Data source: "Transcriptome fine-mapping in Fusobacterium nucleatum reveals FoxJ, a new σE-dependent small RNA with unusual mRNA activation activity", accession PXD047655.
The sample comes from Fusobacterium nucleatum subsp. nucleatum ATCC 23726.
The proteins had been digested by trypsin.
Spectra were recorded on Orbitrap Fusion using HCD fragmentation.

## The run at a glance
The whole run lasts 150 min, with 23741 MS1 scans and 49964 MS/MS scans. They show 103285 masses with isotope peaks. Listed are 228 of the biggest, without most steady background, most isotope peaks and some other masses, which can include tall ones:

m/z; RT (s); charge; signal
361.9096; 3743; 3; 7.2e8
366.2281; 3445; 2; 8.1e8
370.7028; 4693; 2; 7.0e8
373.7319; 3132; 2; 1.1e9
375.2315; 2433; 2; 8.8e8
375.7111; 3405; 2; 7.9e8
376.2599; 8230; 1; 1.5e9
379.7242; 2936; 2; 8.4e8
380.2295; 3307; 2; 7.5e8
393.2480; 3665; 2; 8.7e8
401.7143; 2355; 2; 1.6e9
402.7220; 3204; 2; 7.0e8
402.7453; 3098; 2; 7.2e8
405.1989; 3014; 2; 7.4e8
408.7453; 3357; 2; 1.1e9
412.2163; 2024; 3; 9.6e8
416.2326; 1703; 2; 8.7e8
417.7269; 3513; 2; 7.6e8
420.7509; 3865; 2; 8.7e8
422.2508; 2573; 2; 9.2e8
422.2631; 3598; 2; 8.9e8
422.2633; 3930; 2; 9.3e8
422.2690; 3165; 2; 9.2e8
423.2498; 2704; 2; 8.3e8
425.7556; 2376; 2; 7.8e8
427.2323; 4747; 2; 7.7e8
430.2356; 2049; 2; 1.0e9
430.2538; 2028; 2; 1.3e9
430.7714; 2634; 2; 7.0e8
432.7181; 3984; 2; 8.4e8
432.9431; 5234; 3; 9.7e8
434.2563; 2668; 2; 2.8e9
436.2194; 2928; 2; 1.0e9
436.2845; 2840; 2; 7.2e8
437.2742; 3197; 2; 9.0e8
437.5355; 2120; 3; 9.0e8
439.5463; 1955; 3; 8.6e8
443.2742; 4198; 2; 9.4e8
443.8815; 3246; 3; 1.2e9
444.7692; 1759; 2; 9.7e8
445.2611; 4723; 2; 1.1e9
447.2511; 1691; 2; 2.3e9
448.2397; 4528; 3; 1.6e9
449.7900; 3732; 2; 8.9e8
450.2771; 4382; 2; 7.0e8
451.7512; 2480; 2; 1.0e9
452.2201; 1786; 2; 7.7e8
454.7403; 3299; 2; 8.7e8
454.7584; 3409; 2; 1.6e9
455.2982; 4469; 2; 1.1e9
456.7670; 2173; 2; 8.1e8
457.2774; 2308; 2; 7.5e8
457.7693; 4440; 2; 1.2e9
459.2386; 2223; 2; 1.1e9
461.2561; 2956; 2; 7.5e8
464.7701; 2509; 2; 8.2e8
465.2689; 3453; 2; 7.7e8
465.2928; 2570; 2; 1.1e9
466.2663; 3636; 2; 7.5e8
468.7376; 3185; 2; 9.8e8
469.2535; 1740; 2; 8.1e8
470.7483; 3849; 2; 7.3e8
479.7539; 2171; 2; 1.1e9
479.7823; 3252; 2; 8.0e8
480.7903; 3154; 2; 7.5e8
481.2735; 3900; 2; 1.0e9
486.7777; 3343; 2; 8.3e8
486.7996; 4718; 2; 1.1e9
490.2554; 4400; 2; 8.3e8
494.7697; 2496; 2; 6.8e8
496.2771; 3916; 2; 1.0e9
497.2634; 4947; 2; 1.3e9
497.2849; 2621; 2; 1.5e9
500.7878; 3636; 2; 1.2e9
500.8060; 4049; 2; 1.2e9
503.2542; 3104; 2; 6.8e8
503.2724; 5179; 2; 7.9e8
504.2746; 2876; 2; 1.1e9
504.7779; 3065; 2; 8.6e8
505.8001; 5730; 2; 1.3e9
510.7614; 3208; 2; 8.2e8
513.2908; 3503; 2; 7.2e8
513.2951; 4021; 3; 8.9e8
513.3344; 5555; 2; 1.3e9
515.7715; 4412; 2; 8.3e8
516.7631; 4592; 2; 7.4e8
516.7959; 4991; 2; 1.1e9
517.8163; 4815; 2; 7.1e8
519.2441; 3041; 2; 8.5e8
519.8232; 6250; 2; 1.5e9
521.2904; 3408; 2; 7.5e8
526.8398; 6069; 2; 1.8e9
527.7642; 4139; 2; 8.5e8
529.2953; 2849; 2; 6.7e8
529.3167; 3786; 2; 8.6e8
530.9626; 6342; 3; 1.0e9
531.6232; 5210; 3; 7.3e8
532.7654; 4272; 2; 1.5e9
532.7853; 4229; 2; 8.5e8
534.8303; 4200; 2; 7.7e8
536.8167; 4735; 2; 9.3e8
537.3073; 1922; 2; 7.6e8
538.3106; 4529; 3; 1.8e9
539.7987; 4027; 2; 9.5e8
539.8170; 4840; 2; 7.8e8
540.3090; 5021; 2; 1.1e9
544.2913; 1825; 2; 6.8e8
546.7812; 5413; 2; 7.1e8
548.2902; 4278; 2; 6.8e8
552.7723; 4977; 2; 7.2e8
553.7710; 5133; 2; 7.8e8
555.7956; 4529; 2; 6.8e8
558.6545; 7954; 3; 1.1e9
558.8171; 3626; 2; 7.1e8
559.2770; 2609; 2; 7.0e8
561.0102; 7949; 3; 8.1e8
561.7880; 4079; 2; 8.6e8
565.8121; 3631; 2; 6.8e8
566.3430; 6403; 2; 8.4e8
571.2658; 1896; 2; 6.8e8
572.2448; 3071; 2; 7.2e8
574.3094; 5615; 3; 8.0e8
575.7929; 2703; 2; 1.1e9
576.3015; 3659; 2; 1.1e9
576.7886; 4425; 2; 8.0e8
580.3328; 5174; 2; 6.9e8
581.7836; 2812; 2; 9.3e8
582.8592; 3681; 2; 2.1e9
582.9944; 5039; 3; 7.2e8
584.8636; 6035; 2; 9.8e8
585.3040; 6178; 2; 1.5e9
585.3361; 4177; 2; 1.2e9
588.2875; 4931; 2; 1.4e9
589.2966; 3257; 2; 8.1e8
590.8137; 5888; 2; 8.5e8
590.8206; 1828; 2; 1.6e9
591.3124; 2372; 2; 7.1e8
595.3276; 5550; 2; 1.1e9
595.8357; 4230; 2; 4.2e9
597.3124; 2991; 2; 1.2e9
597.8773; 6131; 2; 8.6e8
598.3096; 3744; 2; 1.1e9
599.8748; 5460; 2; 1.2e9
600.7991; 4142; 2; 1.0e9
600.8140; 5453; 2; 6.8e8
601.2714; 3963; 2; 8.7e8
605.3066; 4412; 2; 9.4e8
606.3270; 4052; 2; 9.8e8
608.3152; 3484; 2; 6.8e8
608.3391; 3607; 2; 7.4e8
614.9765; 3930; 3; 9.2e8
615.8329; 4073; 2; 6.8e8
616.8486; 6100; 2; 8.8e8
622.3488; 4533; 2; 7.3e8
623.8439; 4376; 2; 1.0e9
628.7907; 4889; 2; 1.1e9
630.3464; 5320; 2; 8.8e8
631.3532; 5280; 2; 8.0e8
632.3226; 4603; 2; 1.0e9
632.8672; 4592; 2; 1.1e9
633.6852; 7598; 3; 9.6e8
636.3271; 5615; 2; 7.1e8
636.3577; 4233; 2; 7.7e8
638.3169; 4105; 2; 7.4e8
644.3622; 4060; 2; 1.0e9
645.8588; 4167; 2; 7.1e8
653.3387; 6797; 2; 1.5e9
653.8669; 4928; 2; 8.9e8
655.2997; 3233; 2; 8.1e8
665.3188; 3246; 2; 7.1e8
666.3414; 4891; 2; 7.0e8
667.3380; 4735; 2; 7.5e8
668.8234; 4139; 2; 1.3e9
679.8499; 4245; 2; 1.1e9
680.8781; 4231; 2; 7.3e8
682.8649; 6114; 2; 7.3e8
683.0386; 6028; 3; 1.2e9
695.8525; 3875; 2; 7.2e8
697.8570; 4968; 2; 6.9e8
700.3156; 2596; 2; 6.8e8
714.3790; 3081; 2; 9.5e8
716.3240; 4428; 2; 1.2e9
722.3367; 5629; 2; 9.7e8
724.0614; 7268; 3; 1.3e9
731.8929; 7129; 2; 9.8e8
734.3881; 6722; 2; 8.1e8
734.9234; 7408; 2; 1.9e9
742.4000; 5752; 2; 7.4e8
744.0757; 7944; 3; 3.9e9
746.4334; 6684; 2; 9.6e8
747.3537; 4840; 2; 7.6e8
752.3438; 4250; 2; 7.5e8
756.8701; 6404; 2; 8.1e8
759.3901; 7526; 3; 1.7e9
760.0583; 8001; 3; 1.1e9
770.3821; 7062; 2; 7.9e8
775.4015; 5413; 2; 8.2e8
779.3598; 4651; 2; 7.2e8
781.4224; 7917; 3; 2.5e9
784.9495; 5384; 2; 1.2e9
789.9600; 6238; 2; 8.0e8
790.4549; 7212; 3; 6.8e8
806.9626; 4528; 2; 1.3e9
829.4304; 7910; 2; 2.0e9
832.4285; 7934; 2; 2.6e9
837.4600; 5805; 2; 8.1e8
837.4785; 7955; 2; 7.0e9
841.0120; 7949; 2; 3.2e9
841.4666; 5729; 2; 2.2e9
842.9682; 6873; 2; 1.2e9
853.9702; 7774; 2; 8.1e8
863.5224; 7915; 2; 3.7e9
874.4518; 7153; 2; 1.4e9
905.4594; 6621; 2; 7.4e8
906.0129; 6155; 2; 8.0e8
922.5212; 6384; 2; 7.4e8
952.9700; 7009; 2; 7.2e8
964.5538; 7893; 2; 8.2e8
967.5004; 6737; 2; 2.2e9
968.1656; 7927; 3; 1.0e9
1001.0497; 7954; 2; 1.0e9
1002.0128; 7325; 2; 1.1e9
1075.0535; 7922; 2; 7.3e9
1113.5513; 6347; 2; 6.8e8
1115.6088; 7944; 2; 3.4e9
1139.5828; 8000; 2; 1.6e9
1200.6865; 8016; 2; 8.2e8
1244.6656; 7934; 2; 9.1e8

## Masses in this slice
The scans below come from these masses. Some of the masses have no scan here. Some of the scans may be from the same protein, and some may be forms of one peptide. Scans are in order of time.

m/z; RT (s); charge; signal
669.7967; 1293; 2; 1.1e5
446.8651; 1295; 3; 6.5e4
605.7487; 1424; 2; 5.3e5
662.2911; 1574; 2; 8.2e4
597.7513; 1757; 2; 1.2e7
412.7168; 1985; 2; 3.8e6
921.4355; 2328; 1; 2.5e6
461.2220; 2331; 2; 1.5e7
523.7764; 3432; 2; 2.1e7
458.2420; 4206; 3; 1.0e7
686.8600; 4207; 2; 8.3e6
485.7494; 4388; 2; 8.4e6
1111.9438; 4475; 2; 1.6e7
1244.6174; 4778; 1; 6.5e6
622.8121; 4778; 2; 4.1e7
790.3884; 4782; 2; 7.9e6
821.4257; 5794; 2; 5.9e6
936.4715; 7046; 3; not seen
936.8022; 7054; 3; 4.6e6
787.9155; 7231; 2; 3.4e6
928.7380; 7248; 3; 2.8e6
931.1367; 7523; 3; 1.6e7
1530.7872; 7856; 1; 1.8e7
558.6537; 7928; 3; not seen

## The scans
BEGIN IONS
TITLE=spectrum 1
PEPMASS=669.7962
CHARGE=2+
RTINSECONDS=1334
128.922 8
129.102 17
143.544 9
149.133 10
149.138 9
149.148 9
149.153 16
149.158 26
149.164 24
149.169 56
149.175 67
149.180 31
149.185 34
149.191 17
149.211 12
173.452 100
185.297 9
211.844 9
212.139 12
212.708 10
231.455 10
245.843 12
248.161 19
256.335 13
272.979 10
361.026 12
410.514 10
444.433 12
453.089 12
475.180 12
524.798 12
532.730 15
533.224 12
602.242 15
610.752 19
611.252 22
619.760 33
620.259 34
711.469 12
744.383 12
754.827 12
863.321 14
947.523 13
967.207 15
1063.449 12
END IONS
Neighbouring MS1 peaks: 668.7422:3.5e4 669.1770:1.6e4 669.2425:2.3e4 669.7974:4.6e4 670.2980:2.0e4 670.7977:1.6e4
Candidates: {"KM[+15.9949]NEDDNEVTK": "90%"}
Protein: DUF5105 domain-containing protein (HMPREF0397_0337, D5RAV2)
Assignments: y(1)-H2O = 129.102, b(2)-CH4SO = 212.139, y(2) = 248.161, b(7) = 863.321, y(9) = 1063.449

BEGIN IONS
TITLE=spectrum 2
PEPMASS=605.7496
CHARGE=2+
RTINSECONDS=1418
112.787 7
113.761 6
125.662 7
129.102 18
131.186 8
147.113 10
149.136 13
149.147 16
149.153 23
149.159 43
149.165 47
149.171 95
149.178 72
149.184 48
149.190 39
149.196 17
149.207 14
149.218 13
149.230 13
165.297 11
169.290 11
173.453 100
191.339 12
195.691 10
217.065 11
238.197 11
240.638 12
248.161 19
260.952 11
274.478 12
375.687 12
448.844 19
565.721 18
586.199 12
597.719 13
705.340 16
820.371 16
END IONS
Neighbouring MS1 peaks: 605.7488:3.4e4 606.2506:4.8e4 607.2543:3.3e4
Candidates: {"M[+15.9949]NEDDNEVTK": "90%"}
Protein: DUF5105 domain-containing protein (HMPREF0397_0337, D5RAV2)
Assignments: y(1)-H2O = 129.102, y(1) = 147.113, y(2) = 248.161, y(6) = 705.340, y(7) = 820.371

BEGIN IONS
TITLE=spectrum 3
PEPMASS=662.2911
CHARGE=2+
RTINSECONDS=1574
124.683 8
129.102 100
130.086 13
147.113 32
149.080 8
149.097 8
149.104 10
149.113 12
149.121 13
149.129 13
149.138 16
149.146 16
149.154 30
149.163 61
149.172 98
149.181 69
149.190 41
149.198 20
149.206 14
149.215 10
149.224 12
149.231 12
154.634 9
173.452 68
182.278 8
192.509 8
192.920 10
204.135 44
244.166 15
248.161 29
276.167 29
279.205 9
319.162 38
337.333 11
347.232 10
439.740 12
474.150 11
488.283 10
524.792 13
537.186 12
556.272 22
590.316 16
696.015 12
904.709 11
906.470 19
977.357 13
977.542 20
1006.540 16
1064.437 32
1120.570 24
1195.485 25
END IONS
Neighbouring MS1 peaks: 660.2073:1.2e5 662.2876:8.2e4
Candidates: {"KMN[+0.9840]EDDNEVTK": "80%", "something else": "20%"}
Protein: DUF5105 domain-containing protein (HMPREF0397_0337, D5RAV2), if the peptide is right
Assignments: y(1)-H2O = 129.102, y(1)-NH3 = 130.086, y(1) = 147.113, y(2) = 248.161, y(3) = 347.232, y(5) = 590.316, b(8) = 977.357, y(9) = 1064.437, y(10) = 1195.485

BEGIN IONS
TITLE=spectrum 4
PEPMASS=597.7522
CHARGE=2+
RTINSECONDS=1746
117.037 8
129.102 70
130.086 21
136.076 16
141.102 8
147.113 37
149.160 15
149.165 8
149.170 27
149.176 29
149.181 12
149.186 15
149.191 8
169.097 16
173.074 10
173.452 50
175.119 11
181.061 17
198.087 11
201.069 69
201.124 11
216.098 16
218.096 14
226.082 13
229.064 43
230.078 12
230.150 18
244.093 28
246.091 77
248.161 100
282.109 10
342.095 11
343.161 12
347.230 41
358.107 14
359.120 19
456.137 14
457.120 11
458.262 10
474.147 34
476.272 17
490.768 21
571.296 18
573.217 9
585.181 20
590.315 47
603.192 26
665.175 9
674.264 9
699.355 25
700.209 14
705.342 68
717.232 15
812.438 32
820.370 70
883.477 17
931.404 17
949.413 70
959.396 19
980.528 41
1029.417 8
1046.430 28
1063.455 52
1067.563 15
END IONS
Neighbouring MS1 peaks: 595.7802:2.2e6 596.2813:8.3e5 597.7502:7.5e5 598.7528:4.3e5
Compared with scan 2, the neutral mass is about 15.99 Da lighter. Recurring here: scan 2's y(1), y(2), y(6) and y(7).
Candidates: {"MNEDDNEVTK": "99%"}
Protein: DUF5105 domain-containing protein (HMPREF0397_0337, D5RAV2)
Assignments: y(1)-H2O = 129.102, y(1)-NH3 = 130.086, y(1) = 147.113, int VT = 201.124, int NE-CO = 216.098, a(2) = 218.096, int NE-H2O = 226.082, b(2)-NH3 = 229.064, int DN = 230.078, y(2)-H2O = 230.150, int NE = 244.093, b(2) = 246.091, y(2) = 248.161, int NEV = 343.161, y(3) = 347.230, b(3)-NH3 = 358.107, int NED = 359.120, y(4)-H2O = 458.262, int NEDD = 474.147, y(4) = 476.272, y(5) = 590.315, y(6) = 705.342, y(7) = 820.370, y(8)-H2O = 931.404, y(8) = 949.413, y(9)-NH3 = 1046.430, y(9) = 1063.455

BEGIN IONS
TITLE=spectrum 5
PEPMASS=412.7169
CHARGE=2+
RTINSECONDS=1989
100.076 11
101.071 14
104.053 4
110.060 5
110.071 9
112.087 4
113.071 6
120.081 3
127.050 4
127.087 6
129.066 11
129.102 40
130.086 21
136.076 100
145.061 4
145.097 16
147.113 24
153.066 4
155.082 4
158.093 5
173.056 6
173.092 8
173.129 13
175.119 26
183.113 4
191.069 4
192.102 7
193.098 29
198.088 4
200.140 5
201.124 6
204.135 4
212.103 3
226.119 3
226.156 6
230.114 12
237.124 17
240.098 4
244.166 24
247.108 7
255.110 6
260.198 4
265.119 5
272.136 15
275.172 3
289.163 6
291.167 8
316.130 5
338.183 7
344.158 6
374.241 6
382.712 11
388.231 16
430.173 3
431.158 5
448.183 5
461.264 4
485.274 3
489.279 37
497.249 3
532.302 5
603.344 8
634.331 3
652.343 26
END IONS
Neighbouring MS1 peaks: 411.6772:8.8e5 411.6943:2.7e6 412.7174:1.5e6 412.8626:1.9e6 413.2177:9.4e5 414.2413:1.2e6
Candidates: {"ATYTVNR": "99%"}
Protein: DUF5105 domain-containing protein (HMPREF0397_0337, D5RAV2)
Assignments: Imm-R-NH3 = 112.087, Imm-Y = 136.076, a(2) = 145.097, b(2)-H2O = 155.082, y(1)-NH3 = 158.093, b(2) = 173.092, y(1) = 175.119, y(2)-NH3 = 272.136, y(2) = 289.163, y(3) = 388.231, y(4) = 489.279, y(5)-H2O = 634.331, y(5) = 652.343

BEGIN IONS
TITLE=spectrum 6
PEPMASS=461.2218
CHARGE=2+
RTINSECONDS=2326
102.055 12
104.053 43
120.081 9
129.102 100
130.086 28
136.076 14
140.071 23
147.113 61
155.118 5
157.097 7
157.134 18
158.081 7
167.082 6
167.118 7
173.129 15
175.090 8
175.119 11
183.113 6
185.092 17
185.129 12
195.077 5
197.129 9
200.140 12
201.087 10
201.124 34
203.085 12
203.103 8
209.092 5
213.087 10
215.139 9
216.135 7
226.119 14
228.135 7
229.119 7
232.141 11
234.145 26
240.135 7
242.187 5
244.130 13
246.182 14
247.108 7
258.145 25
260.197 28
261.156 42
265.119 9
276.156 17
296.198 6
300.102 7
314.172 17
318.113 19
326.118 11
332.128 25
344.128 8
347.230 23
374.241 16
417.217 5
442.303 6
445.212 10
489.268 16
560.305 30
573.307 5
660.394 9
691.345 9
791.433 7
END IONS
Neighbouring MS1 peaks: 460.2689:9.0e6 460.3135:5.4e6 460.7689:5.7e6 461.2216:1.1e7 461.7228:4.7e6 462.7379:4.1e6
Candidates: {"ETMADINK": "99%"}
Protein: DUF5105 domain-containing protein (HMPREF0397_0337, D5RAV2)
Assignments: a(1) = 102.055, Imm-M = 104.053, y(1)-H2O = 129.102, y(1)-NH3 = 130.086, y(1) = 147.113, a(2) = 203.103, b(2)-H2O = 213.087, y(2)-NH3 = 244.130, y(2) = 261.156, int MAD = 318.113, b(3)-H2O = 344.128, y(3) = 374.241, y(4) = 489.268, y(5) = 560.305, y(6) = 691.345

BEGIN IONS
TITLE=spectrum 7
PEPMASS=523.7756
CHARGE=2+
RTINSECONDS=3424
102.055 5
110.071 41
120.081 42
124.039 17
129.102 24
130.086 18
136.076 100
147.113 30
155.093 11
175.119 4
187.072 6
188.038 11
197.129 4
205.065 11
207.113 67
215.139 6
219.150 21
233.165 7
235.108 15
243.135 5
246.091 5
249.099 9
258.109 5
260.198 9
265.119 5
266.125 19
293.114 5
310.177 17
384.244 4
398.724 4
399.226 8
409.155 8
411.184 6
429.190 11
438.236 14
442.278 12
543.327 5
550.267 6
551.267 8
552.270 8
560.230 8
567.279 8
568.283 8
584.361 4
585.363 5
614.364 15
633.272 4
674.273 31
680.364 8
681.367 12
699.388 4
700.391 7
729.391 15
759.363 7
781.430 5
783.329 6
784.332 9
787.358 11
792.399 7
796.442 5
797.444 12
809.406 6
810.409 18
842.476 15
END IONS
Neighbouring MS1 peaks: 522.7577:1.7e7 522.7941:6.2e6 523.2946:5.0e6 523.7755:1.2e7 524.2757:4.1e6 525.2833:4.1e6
Candidates: {"HQYMNILK": "99%"}
Protein: Tetratricopeptide repeat protein (HMPREF0397_0379, D5RAZ4)
Assignments: Imm-H = 110.071, y(1)-H2O = 129.102, y(1)-NH3 = 130.086, Imm-Y = 136.076, y(1) = 147.113, b(2)-NH3 = 249.099, y(2) = 260.198, b(2) = 266.125, int YMN = 409.155, b(3) = 429.190, b(4) = 560.230, b(5) = 674.273, a(6) = 759.363, y(6) = 781.430, b(6) = 787.358
Probable co-eluting peptide: AYELEGAYK, 2+, precursor 522.26. Ions: b(2) = 235.108, y(2) = 310.177, y(4) = 438.236, y(5) = 567.279, y(6) = 680.364, y(7) = 809.406

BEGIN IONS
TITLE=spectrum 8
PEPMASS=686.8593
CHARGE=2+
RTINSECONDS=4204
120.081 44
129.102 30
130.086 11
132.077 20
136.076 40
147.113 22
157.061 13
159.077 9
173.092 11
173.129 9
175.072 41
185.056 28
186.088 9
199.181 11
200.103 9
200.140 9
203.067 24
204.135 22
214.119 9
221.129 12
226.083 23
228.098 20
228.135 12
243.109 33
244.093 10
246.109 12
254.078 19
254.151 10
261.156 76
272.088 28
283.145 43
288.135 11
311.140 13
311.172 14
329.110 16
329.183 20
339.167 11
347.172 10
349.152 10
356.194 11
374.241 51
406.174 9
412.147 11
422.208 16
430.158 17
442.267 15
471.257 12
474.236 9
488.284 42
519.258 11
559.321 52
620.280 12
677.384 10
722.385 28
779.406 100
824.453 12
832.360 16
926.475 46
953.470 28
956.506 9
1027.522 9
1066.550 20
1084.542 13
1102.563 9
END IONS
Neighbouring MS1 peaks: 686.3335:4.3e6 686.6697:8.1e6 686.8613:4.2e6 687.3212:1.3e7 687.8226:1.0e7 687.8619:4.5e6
Candidates: {"ATVNYFSDLSKK": "90%"}
Protein: DUF5105 domain-containing protein (HMPREF0397_0337, D5RAV2)
Assignments: Imm-F = 120.081, y(1)-H2O = 129.102, y(1)-NH3 = 130.086, Imm-Y = 136.076, y(1) = 147.113, b(2) = 173.092, b(3)-H2O = 254.151, y(6) = 677.384, y(7) = 824.453, y(9)-NH3 = 1084.542
Probable co-eluting peptide: DSSGTFGYANLGGK, 2+, precursor 687.32. Ions: b(2) = 203.067, y(2) = 204.135, y(3) = 261.156, y(4) = 374.241, y(5) = 488.284, y(6) = 559.321, y(7) = 722.385, y(8) = 779.406, y(9) = 926.475, y(10) = 1027.522

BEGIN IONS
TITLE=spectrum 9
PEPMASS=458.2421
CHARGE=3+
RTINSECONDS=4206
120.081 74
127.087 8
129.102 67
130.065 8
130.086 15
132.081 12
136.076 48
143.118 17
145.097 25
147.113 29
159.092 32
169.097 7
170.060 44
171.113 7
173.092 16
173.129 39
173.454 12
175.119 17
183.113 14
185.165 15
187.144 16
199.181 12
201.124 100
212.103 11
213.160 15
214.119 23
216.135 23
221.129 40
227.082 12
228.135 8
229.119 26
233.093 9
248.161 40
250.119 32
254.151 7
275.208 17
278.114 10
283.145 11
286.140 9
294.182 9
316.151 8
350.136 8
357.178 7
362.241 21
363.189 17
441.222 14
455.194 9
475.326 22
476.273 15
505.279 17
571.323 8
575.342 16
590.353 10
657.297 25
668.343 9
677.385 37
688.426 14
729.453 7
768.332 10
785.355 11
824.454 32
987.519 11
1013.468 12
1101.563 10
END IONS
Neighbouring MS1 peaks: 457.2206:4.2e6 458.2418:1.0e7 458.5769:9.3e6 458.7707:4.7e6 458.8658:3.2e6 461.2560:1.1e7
The same neutral mass as scan 8, at another charge and at about the same time. Shared peaks include that scan's b(2), y(1), y(6) and y(7).
Candidates: {"ATVNYFSDLSKK": "99%"}
Protein: DUF5105 domain-containing protein (HMPREF0397_0337, D5RAV2)
Assignments: Imm-F = 120.081, y(1)-H2O = 129.102, y(1)-NH3 = 130.086, Imm-Y = 136.076, a(2) = 145.097, y(1) = 147.113, b(2) = 173.092, b(3)-H2O = 254.151, y(2) = 275.208, int SDL = 316.151, int FSD = 350.136, y(3) = 362.241, y(4) = 475.326, y(5) = 590.353, y(6) = 677.385, y(7) = 824.454, y(8) = 987.519, y(9) = 1101.563
Probable co-eluting peptide: WGIDLQSEHER, 3+, precursor 457.22. Ions: y(1) = 175.119, y(3) = 441.222, y(5) = 657.297, y(6) = 785.355, y(8) = 1013.468

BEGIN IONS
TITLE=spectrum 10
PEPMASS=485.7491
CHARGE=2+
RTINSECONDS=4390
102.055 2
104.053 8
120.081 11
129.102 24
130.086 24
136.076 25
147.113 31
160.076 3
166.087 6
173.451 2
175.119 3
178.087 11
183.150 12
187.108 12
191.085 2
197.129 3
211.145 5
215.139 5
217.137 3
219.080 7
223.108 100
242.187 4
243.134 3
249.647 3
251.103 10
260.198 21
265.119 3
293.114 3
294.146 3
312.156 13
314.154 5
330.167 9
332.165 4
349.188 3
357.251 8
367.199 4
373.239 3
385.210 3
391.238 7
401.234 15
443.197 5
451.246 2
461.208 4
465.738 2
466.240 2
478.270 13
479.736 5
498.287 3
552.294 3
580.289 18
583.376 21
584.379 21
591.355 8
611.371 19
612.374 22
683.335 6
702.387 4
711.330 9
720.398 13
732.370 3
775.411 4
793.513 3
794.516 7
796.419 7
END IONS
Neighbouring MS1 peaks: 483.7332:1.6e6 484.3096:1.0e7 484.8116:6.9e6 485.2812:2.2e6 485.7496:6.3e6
Candidates: {"SYEISMLK": "99%"}
Protein: Periplasmic binding protein (HMPREF0397_0124, D5RA89)
Assignments: Imm-E = 102.055, Imm-M = 104.053, y(1)-H2O = 129.102, y(1)-NH3 = 130.086, Imm-Y = 136.076, y(1) = 147.113, int SM-CO = 191.085, int EI-CO = 215.139, int SM = 219.080, a(2) = 223.108, y(2)-H2O = 242.187, int EI = 243.134, b(2) = 251.103, y(2) = 260.198, int YE-CO = 265.119, int YE = 293.114, int EIS-H2O = 312.156, int ISM-H2O = 314.154, int EIS = 330.167, int ISM = 332.165, y(3) = 391.238, int EISM = 461.208, y(4) = 478.270, y(5) = 591.355, y(6)-H2O = 702.387, y(6) = 720.398
Probable co-eluting peptide: RMLPIPLK, 2+, precursor 484.31. Ions: y(3) = 357.251, b(3) = 401.234, b(4) = 498.287, b(5) = 611.371

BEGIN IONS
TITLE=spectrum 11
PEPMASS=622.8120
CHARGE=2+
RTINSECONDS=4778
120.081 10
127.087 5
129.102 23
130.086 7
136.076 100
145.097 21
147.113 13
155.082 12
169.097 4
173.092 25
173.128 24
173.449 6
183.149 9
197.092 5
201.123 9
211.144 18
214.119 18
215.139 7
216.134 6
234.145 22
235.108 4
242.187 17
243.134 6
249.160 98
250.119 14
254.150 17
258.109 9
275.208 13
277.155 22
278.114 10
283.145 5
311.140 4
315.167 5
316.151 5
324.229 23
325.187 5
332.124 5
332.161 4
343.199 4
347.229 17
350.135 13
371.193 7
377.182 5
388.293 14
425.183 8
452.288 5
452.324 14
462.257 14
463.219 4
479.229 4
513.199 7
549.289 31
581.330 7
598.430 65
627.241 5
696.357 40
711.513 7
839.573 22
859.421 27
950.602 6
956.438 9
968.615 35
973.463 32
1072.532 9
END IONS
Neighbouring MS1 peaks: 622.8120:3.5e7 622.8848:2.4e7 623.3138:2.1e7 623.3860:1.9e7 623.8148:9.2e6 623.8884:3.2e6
Relative to scan 8, the neutral mass is about 128.09 Da lighter. The peaks in common include scan 8's b(2) and y(1). Shifted by that mass: scan 8's y(6) to 549.289 (y(5) here), y(7) to 696.357 (y(6) here).
Candidates: {"ATVNYFSDLSK": "99%"}
Protein: DUF5105 domain-containing protein (HMPREF0397_0337, D5RAV2)
Assignments: Imm-F = 120.081, y(1)-H2O = 129.102, y(1)-NH3 = 130.086, Imm-Y = 136.076, a(2) = 145.097, y(1) = 147.113, b(2)-H2O = 155.082, b(2) = 173.092, int TV-CO = 173.128, int TV = 201.123, int VN = 214.119, y(2)-H2O = 216.134, y(2) = 234.145, int FS = 235.108, int NY-CO = 250.119, b(3)-H2O = 254.150, int NY = 278.114, int YF-CO = 283.145, int YF = 311.140, int TVN = 315.167, int SDL = 316.151, int FSD-H2O = 332.124, y(3) = 347.229, int FSD = 350.135, int VNY = 377.182, int NYF = 425.183, y(4) = 462.257, int YFSD = 513.199, y(5) = 549.289, y(6) = 696.357, y(7) = 859.421, y(8)-NH3 = 956.438, y(8) = 973.463, y(9) = 1072.532
Probable co-eluting peptide: YLEGAIPILKK, 2+, precursor 622.88. Ions: y(2) = 275.208, b(2) = 277.155, y(3) = 388.293, b(4) = 463.219, y(5) = 598.430, y(6) = 711.513, y(8) = 839.573, y(9) = 968.615

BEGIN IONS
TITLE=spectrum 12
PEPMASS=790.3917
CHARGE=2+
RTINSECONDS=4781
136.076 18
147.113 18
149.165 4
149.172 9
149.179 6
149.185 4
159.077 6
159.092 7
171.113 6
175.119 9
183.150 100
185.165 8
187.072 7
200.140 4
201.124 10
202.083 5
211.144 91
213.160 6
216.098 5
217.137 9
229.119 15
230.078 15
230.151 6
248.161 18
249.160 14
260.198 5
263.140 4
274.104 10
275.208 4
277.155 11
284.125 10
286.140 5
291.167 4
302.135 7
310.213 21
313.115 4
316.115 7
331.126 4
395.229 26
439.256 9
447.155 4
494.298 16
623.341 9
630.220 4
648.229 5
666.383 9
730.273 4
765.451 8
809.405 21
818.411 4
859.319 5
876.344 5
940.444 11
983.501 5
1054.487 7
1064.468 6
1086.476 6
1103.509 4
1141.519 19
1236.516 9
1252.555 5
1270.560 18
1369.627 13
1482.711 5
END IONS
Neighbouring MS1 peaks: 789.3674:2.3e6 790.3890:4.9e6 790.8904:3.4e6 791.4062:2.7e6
Candidates: {"PLVESNMGEEVFTK": "99%"}
Protein: DUF5105 domain-containing protein (HMPREF0397_0337, D5RAV2)
Assignments: y(1) = 147.113, int GE-CO = 159.077, a(2) = 183.150, int LV-CO = 185.165, int GE = 187.072, int VE-CO = 201.124, int SN = 202.083, b(2) = 211.144, int LV = 213.160, int VE = 229.119, y(2)-H2O = 230.151, y(2) = 248.161, b(3) = 310.213, int ESN-H2O = 313.115, int GEE = 316.115, int ESN = 331.126, y(3) = 395.229, b(4) = 439.256, int MGEE = 447.155, y(4) = 494.298, y(5) = 623.341, y(7) = 809.405, y(8) = 940.444, y(9) = 1054.487, b(10) = 1086.476, y(10) = 1141.519, y(11)-H2O = 1252.555, y(11) = 1270.560, y(12) = 1369.627, y(13) = 1482.711

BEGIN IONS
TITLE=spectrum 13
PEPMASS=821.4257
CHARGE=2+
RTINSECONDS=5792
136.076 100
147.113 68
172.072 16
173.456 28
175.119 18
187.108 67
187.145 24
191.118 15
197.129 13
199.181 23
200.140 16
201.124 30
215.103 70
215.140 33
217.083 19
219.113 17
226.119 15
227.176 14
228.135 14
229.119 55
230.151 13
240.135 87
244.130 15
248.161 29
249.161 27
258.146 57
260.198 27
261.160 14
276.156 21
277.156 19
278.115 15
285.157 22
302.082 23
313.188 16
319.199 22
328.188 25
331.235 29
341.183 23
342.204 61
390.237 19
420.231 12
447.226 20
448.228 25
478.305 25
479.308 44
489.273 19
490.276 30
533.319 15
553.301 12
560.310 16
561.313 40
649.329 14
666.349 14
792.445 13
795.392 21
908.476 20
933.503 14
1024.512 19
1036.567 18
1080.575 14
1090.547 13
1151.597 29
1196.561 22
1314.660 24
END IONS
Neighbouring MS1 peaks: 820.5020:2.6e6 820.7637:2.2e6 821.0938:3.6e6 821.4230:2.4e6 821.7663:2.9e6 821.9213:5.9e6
Candidates: {"DVIYDKIENYIEK": "99%"}
Protein: Tetratricopeptide repeat protein (HMPREF0397_0379, D5RAZ4)
Assignments: Imm-Y = 136.076, y(1) = 147.113, a(2) = 187.108, b(2) = 215.103, y(2)-H2O = 258.146, y(2) = 276.156, b(3) = 328.188, y(5) = 666.349, y(6) = 795.392, y(7) = 908.476, y(8) = 1036.567, b(9) = 1090.547, y(9) = 1151.597, y(10) = 1314.660

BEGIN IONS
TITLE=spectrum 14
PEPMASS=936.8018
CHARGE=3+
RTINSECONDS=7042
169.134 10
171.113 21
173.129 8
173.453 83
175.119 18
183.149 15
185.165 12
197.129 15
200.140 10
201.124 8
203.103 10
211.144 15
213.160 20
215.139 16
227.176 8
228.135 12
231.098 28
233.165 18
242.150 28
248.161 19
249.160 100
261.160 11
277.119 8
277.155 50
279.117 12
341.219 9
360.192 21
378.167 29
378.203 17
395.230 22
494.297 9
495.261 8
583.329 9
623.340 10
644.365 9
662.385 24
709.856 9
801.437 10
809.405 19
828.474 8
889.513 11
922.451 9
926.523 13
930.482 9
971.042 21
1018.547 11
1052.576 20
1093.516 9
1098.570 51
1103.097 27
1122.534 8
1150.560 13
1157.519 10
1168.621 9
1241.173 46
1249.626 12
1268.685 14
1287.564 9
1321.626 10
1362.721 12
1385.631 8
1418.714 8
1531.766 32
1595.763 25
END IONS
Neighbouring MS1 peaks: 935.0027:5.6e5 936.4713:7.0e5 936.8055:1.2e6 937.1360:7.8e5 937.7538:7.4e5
Candidates: {"YLTEFMVSLKPLVESNM[+15.9949]GEEVFTK selected as M+1": "90%"}
Protein: DUF5105 domain-containing protein (HMPREF0397_0337, D5RAV2)
Assignments: y(2) = 248.161, a(2) = 249.160, b(2) = 277.155, b(3)-H2O = 360.192, int TEF = 378.167, b(3) = 378.203, y(3) = 395.230, y(4) = 494.297, y(5) = 623.340, y(7) = 809.405, y(10)-CH4SO = 1093.516, y(10) = 1157.519, y(12)-CH4SO = 1321.626, y(12) = 1385.631, y(14)-CH4SO = 1531.766, y(14) = 1595.763

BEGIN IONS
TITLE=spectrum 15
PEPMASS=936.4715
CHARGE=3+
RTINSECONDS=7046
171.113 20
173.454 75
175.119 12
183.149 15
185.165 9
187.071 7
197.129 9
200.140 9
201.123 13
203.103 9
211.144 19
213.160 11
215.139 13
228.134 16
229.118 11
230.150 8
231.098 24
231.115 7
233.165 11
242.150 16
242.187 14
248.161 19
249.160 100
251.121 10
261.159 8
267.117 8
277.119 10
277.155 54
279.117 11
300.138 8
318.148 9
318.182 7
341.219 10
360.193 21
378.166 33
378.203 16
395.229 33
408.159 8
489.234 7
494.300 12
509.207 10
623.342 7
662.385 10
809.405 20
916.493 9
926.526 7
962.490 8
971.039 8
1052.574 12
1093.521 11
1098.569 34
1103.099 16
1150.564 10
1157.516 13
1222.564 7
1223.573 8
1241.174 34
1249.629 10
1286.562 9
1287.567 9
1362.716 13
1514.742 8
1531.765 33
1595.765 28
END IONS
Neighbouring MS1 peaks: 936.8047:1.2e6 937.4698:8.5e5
Against scan 12, the neutral mass is about 1227.62 Da heavier. The peaks in common include scan 12's y(2), y(3), y(4), y(5) and y(7).
Candidates: {"YLTEFMVSLKPLVESNM[+15.9949]GEEVFTK": "90%"}
Protein: DUF5105 domain-containing protein (HMPREF0397_0337, D5RAV2)
Assignments: y(2)-H2O = 230.150, y(2) = 248.161, a(2) = 249.160, b(2) = 277.155, int MVS-H2O = 300.138, int MVS = 318.148, b(3)-H2O = 360.193, int TEF = 378.166, b(3) = 378.203, y(3) = 395.229, int EFM = 408.159, b(4)-H2O = 489.234, y(4) = 494.300, int TEFM = 509.207, y(5) = 623.342, y(7) = 809.405, y(17)++ = 962.490, y(10)-CH4SO = 1093.521, y(10) = 1157.516, y(11)-CH4SO = 1222.564, y(11)-CH4SO isotope = 1223.573, y(11) = 1286.562, y(11) isotope = 1287.567, y(14)-CH4SO = 1531.765, y(14) = 1595.765

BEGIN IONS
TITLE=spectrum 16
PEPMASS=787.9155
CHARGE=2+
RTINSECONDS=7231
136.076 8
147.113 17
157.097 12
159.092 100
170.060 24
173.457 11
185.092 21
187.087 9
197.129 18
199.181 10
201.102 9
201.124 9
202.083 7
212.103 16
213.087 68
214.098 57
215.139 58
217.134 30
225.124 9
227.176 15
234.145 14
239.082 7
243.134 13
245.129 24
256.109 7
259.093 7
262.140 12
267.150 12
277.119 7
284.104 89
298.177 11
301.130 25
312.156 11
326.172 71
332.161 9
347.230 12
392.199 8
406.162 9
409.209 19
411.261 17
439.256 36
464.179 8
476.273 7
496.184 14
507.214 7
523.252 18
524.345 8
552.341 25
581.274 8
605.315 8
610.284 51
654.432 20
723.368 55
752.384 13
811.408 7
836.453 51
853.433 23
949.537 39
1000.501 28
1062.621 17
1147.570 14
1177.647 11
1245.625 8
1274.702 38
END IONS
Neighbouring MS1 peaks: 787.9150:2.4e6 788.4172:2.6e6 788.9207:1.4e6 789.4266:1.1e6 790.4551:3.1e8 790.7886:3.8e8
Candidates: {"WNPDIIILSNFDK": "99%"}
Protein: Periplasmic binding protein (HMPREF0397_0124, D5RA89)
Assignments: y(1) = 147.113, Imm-W = 159.092, y(2) = 262.140, b(2)-NH3 = 284.104, b(2) = 301.130, int PDI = 326.172, y(3) = 409.209, int PDII = 439.256, int SNFD = 464.179, b(4)-NH3 = 496.184, y(4) = 523.252, int PDIII = 552.341, y(5) = 610.284, y(6) = 723.368, y(7) = 836.453, y(8) = 949.537, y(9) = 1062.621, y(10) = 1177.647, y(11) = 1274.702
Probable co-eluting peptide: EISPFFTFEELSK, 2+, precursor 787.39. Ions: y(2) = 234.145, b(2) = 243.134, y(3) = 347.230, y(4) = 476.273, y(5) = 605.315, y(6) = 752.384, y(7) = 853.433, y(8) = 1000.501, y(9) = 1147.570

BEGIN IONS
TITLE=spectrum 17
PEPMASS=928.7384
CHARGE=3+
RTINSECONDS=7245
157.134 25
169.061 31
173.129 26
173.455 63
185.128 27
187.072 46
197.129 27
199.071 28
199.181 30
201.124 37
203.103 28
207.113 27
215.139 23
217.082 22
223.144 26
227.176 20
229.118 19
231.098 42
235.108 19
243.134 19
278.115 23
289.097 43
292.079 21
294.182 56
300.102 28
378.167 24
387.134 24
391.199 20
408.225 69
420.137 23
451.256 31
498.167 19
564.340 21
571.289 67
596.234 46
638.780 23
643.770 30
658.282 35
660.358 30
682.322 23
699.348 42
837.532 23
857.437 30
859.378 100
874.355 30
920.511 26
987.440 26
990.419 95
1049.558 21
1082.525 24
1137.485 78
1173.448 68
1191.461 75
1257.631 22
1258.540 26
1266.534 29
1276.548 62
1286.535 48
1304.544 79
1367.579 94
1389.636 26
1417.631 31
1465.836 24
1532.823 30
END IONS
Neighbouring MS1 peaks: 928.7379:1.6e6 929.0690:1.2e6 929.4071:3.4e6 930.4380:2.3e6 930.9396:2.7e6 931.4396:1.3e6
Candidates: {"EGMSEEERENLITEFMC[+57.0215]QYNFK": "99%"}
Protein: Tetratricopeptide repeat protein (HMPREF0397_0379, D5RAZ4)
Assignments: b(2)-H2O = 169.061, b(2) = 187.072, int IT-H2O = 197.129, int SE-H2O = 199.071, int LI-CO = 199.181, int TE-CO = 203.103, int IT = 215.139, int SE = 217.082, int LI = 227.176, int TE = 231.098, int YN = 278.115, int C[+57.0215]Q = 289.097, int MC[+57.0215] = 292.079, y(2) = 294.182, b(3)-H2O = 300.102, int TEF = 378.167, b(4)-H2O = 387.134, y(3)-NH3 = 391.199, y(3) = 408.225, int MC[+57.0215]Q = 420.137, y(4) = 571.289, b(10)++ = 596.234, b(11)-H2O++ = 643.770, y(5)-NH3 = 682.322, y(5) = 699.348, y(6) = 859.378, y(7) = 990.419, y(8) = 1137.485, b(10)-H2O = 1173.448, b(10) = 1191.461, y(9) = 1266.534, a(11) = 1276.548, b(11)-H2O = 1286.535, b(11) = 1304.544, y(10) = 1367.579, a(12) = 1389.636, b(12) = 1417.631

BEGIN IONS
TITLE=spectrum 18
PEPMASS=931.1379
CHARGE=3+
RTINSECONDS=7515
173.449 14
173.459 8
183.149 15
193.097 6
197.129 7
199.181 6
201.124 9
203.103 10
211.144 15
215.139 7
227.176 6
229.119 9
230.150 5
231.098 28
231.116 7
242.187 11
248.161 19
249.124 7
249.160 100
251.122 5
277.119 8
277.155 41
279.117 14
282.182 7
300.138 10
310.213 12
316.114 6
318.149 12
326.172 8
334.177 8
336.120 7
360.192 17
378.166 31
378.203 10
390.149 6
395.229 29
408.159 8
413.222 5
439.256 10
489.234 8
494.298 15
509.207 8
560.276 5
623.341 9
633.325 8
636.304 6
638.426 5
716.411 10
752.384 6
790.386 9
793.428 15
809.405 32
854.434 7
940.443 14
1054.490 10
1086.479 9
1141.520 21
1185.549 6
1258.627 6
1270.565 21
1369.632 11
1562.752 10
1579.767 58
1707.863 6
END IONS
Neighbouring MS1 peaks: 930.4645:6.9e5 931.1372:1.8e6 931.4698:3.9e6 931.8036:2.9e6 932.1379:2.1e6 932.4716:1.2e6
Relative to scan 15, this peptide measures about 16.00 Da lighter. The peaks in common include scan 15's b(2), b(3), y(2), y(3), y(4), y(5) and y(7). Moved by the same mass: scan 15's y(10) to 1141.520, y(11) to 1270.565, y(14) to 1579.767.
Candidates: {"YLTEFMVSLKPLVESNMGEEVFTK": "99%"}
Protein: DUF5105 domain-containing protein (HMPREF0397_0337, D5RAV2)
Assignments: int PL-CO = 183.149, int LT-H2O = 197.129, int SL = 201.124, int TE-CO = 203.103, int PL = 211.144, int LT = 215.139, int VE = 229.119, y(2)-H2O = 230.150, int TE = 231.098, int MV = 231.116, int LK = 242.187, y(2) = 248.161, int FT = 249.124, a(2) = 249.160, int FM-CO = 251.122, int EF = 277.119, b(2) = 277.155, int FM = 279.117, int MVS-H2O = 300.138, int PLV = 310.213, int GEE = 316.114, int MVS = 318.149, b(3)-H2O = 360.192, int TEF = 378.166, b(3) = 378.203, int EFM-H2O = 390.149, y(3) = 395.229, int EFM = 408.159, int PLVE = 439.256, b(4)-H2O = 489.234, y(4) = 494.298, int TEFM = 509.207, y(5) = 623.341, b(5)-H2O = 636.304, y(6) = 752.384, y(14)++ = 790.386, y(7) = 809.405, y(15)++ = 854.434, y(8) = 940.443, y(9) = 1054.490, y(10) = 1141.520, y(11) = 1270.565, y(12) = 1369.632, y(14)-NH3 = 1562.752, y(14) = 1579.767, y(15) = 1707.863

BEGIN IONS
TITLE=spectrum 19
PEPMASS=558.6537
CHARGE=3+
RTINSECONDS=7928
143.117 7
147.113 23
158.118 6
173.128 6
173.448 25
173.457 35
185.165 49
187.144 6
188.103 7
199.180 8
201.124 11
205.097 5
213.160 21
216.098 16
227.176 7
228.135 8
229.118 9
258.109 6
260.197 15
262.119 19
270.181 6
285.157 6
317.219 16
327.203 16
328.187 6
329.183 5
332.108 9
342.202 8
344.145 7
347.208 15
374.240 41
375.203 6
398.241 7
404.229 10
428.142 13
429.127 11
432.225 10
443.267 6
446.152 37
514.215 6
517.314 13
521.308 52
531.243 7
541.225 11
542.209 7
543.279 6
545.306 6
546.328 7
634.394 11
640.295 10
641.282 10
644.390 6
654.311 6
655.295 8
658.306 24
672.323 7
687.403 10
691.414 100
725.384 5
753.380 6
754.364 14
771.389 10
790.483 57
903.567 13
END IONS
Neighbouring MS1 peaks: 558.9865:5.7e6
Candidates: {"VINTDDILVGIFGGLK": "99%"}
Protein: DUF5105 domain-containing protein (HMPREF0397_0337, D5RAV2)
Assignments: y(1) = 147.113, a(2) = 185.165, int NT-CO = 188.103, int IL-CO = 199.180, int DI-CO = 201.124, int FG = 205.097, b(2) = 213.160, int NT = 216.098, int IL = 227.176, int IN = 228.135, int DI = 229.118, y(2) = 260.197, int FGG = 262.119, int LVG = 270.181, y(3) = 317.219, b(3) = 327.203, int INT = 329.183, int TDD = 332.108, int DIL = 342.202, int DDI = 344.145, y(4) = 374.240, int GIFG = 375.203, int NTDD = 446.152, y(5) = 521.308, b(5) = 543.279, y(6) = 634.394, b(6)-H2O = 640.295, b(6)-NH3 = 641.282, b(6) = 658.306, y(7) = 691.414, b(7)-H2O = 753.380, b(7)-NH3 = 754.364, b(7) = 771.389, y(8) = 790.483, y(9) = 903.567

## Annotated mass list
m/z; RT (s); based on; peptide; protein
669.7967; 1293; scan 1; KM[+15.9949]NEDDNEVTK; DUF5105 domain-containing protein (D5RAV2)
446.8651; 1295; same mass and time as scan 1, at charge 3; KM[+15.9949]NEDDNEVTK; DUF5105 domain-containing protein (D5RAV2)
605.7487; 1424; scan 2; M[+15.9949]NEDDNEVTK; DUF5105 domain-containing protein (D5RAV2)
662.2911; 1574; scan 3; KMN[+0.9840]EDDNEVTK (uncertain); DUF5105 domain-containing protein (D5RAV2), if the peptide is right
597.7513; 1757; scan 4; MNEDDNEVTK; DUF5105 domain-containing protein (D5RAV2)
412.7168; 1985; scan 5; ATYTVNR; DUF5105 domain-containing protein (D5RAV2)
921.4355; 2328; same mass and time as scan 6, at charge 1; ETMADINK; DUF5105 domain-containing protein (D5RAV2)
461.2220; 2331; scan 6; ETMADINK; DUF5105 domain-containing protein (D5RAV2)
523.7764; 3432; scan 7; HQYMNILK; Tetratricopeptide repeat protein (D5RAZ4)
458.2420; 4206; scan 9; ATVNYFSDLSKK; DUF5105 domain-containing protein (D5RAV2)
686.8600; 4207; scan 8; ATVNYFSDLSKK; DUF5105 domain-containing protein (D5RAV2)
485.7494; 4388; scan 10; SYEISMLK; Periplasmic binding protein (D5RA89)
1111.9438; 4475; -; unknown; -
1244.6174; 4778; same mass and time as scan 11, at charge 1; ATVNYFSDLSK; DUF5105 domain-containing protein (D5RAV2)
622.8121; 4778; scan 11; ATVNYFSDLSK; DUF5105 domain-containing protein (D5RAV2)
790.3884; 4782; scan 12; PLVESNMGEEVFTK; DUF5105 domain-containing protein (D5RAV2)
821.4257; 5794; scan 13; DVIYDKIENYIEK; Tetratricopeptide repeat protein (D5RAZ4)
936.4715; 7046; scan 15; YLTEFMVSLKPLVESNM[+15.9949]GEEVFTK; DUF5105 domain-containing protein (D5RAV2)
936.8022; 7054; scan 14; YLTEFMVSLKPLVESNM[+15.9949]GEEVFTK selected as M+1; DUF5105 domain-containing protein (D5RAV2)
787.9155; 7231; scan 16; WNPDIIILSNFDK; Periplasmic binding protein (D5RA89)
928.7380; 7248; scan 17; EGMSEEERENLITEFMC[+57.0215]QYNFK; Tetratricopeptide repeat protein (D5RAZ4)
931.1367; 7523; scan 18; YLTEFMVSLKPLVESNMGEEVFTK; DUF5105 domain-containing protein (D5RAV2)
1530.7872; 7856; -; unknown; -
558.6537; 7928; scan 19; VINTDDILVGIFGGLK; DUF5105 domain-containing protein (D5RAV2)

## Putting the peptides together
- Scans 1, 2, 4, 5, 6, 8, 9, 11, 12, 14, 15, 18 and 19: 9 peptides of DUF5105 domain-containing protein (HMPREF0397_0337, D5RAV2). These scans cover residues 35-53, 62-68, 90-125 and 147-162 of its 170 residues. Scan 3 may belong here too.
- Scans 7, 13 and 17: 3 peptides of Tetratricopeptide repeat protein (HMPREF0397_0379, D5RAZ4). These scans cover residues 22-43, 148-155 and 250-262 of its 303 residues.
- Scans 10 and 16: 2 peptides of Periplasmic binding protein (HMPREF0397_0124, D5RA89). These scans cover residues 72-79 and 238-250 of its 350 residues.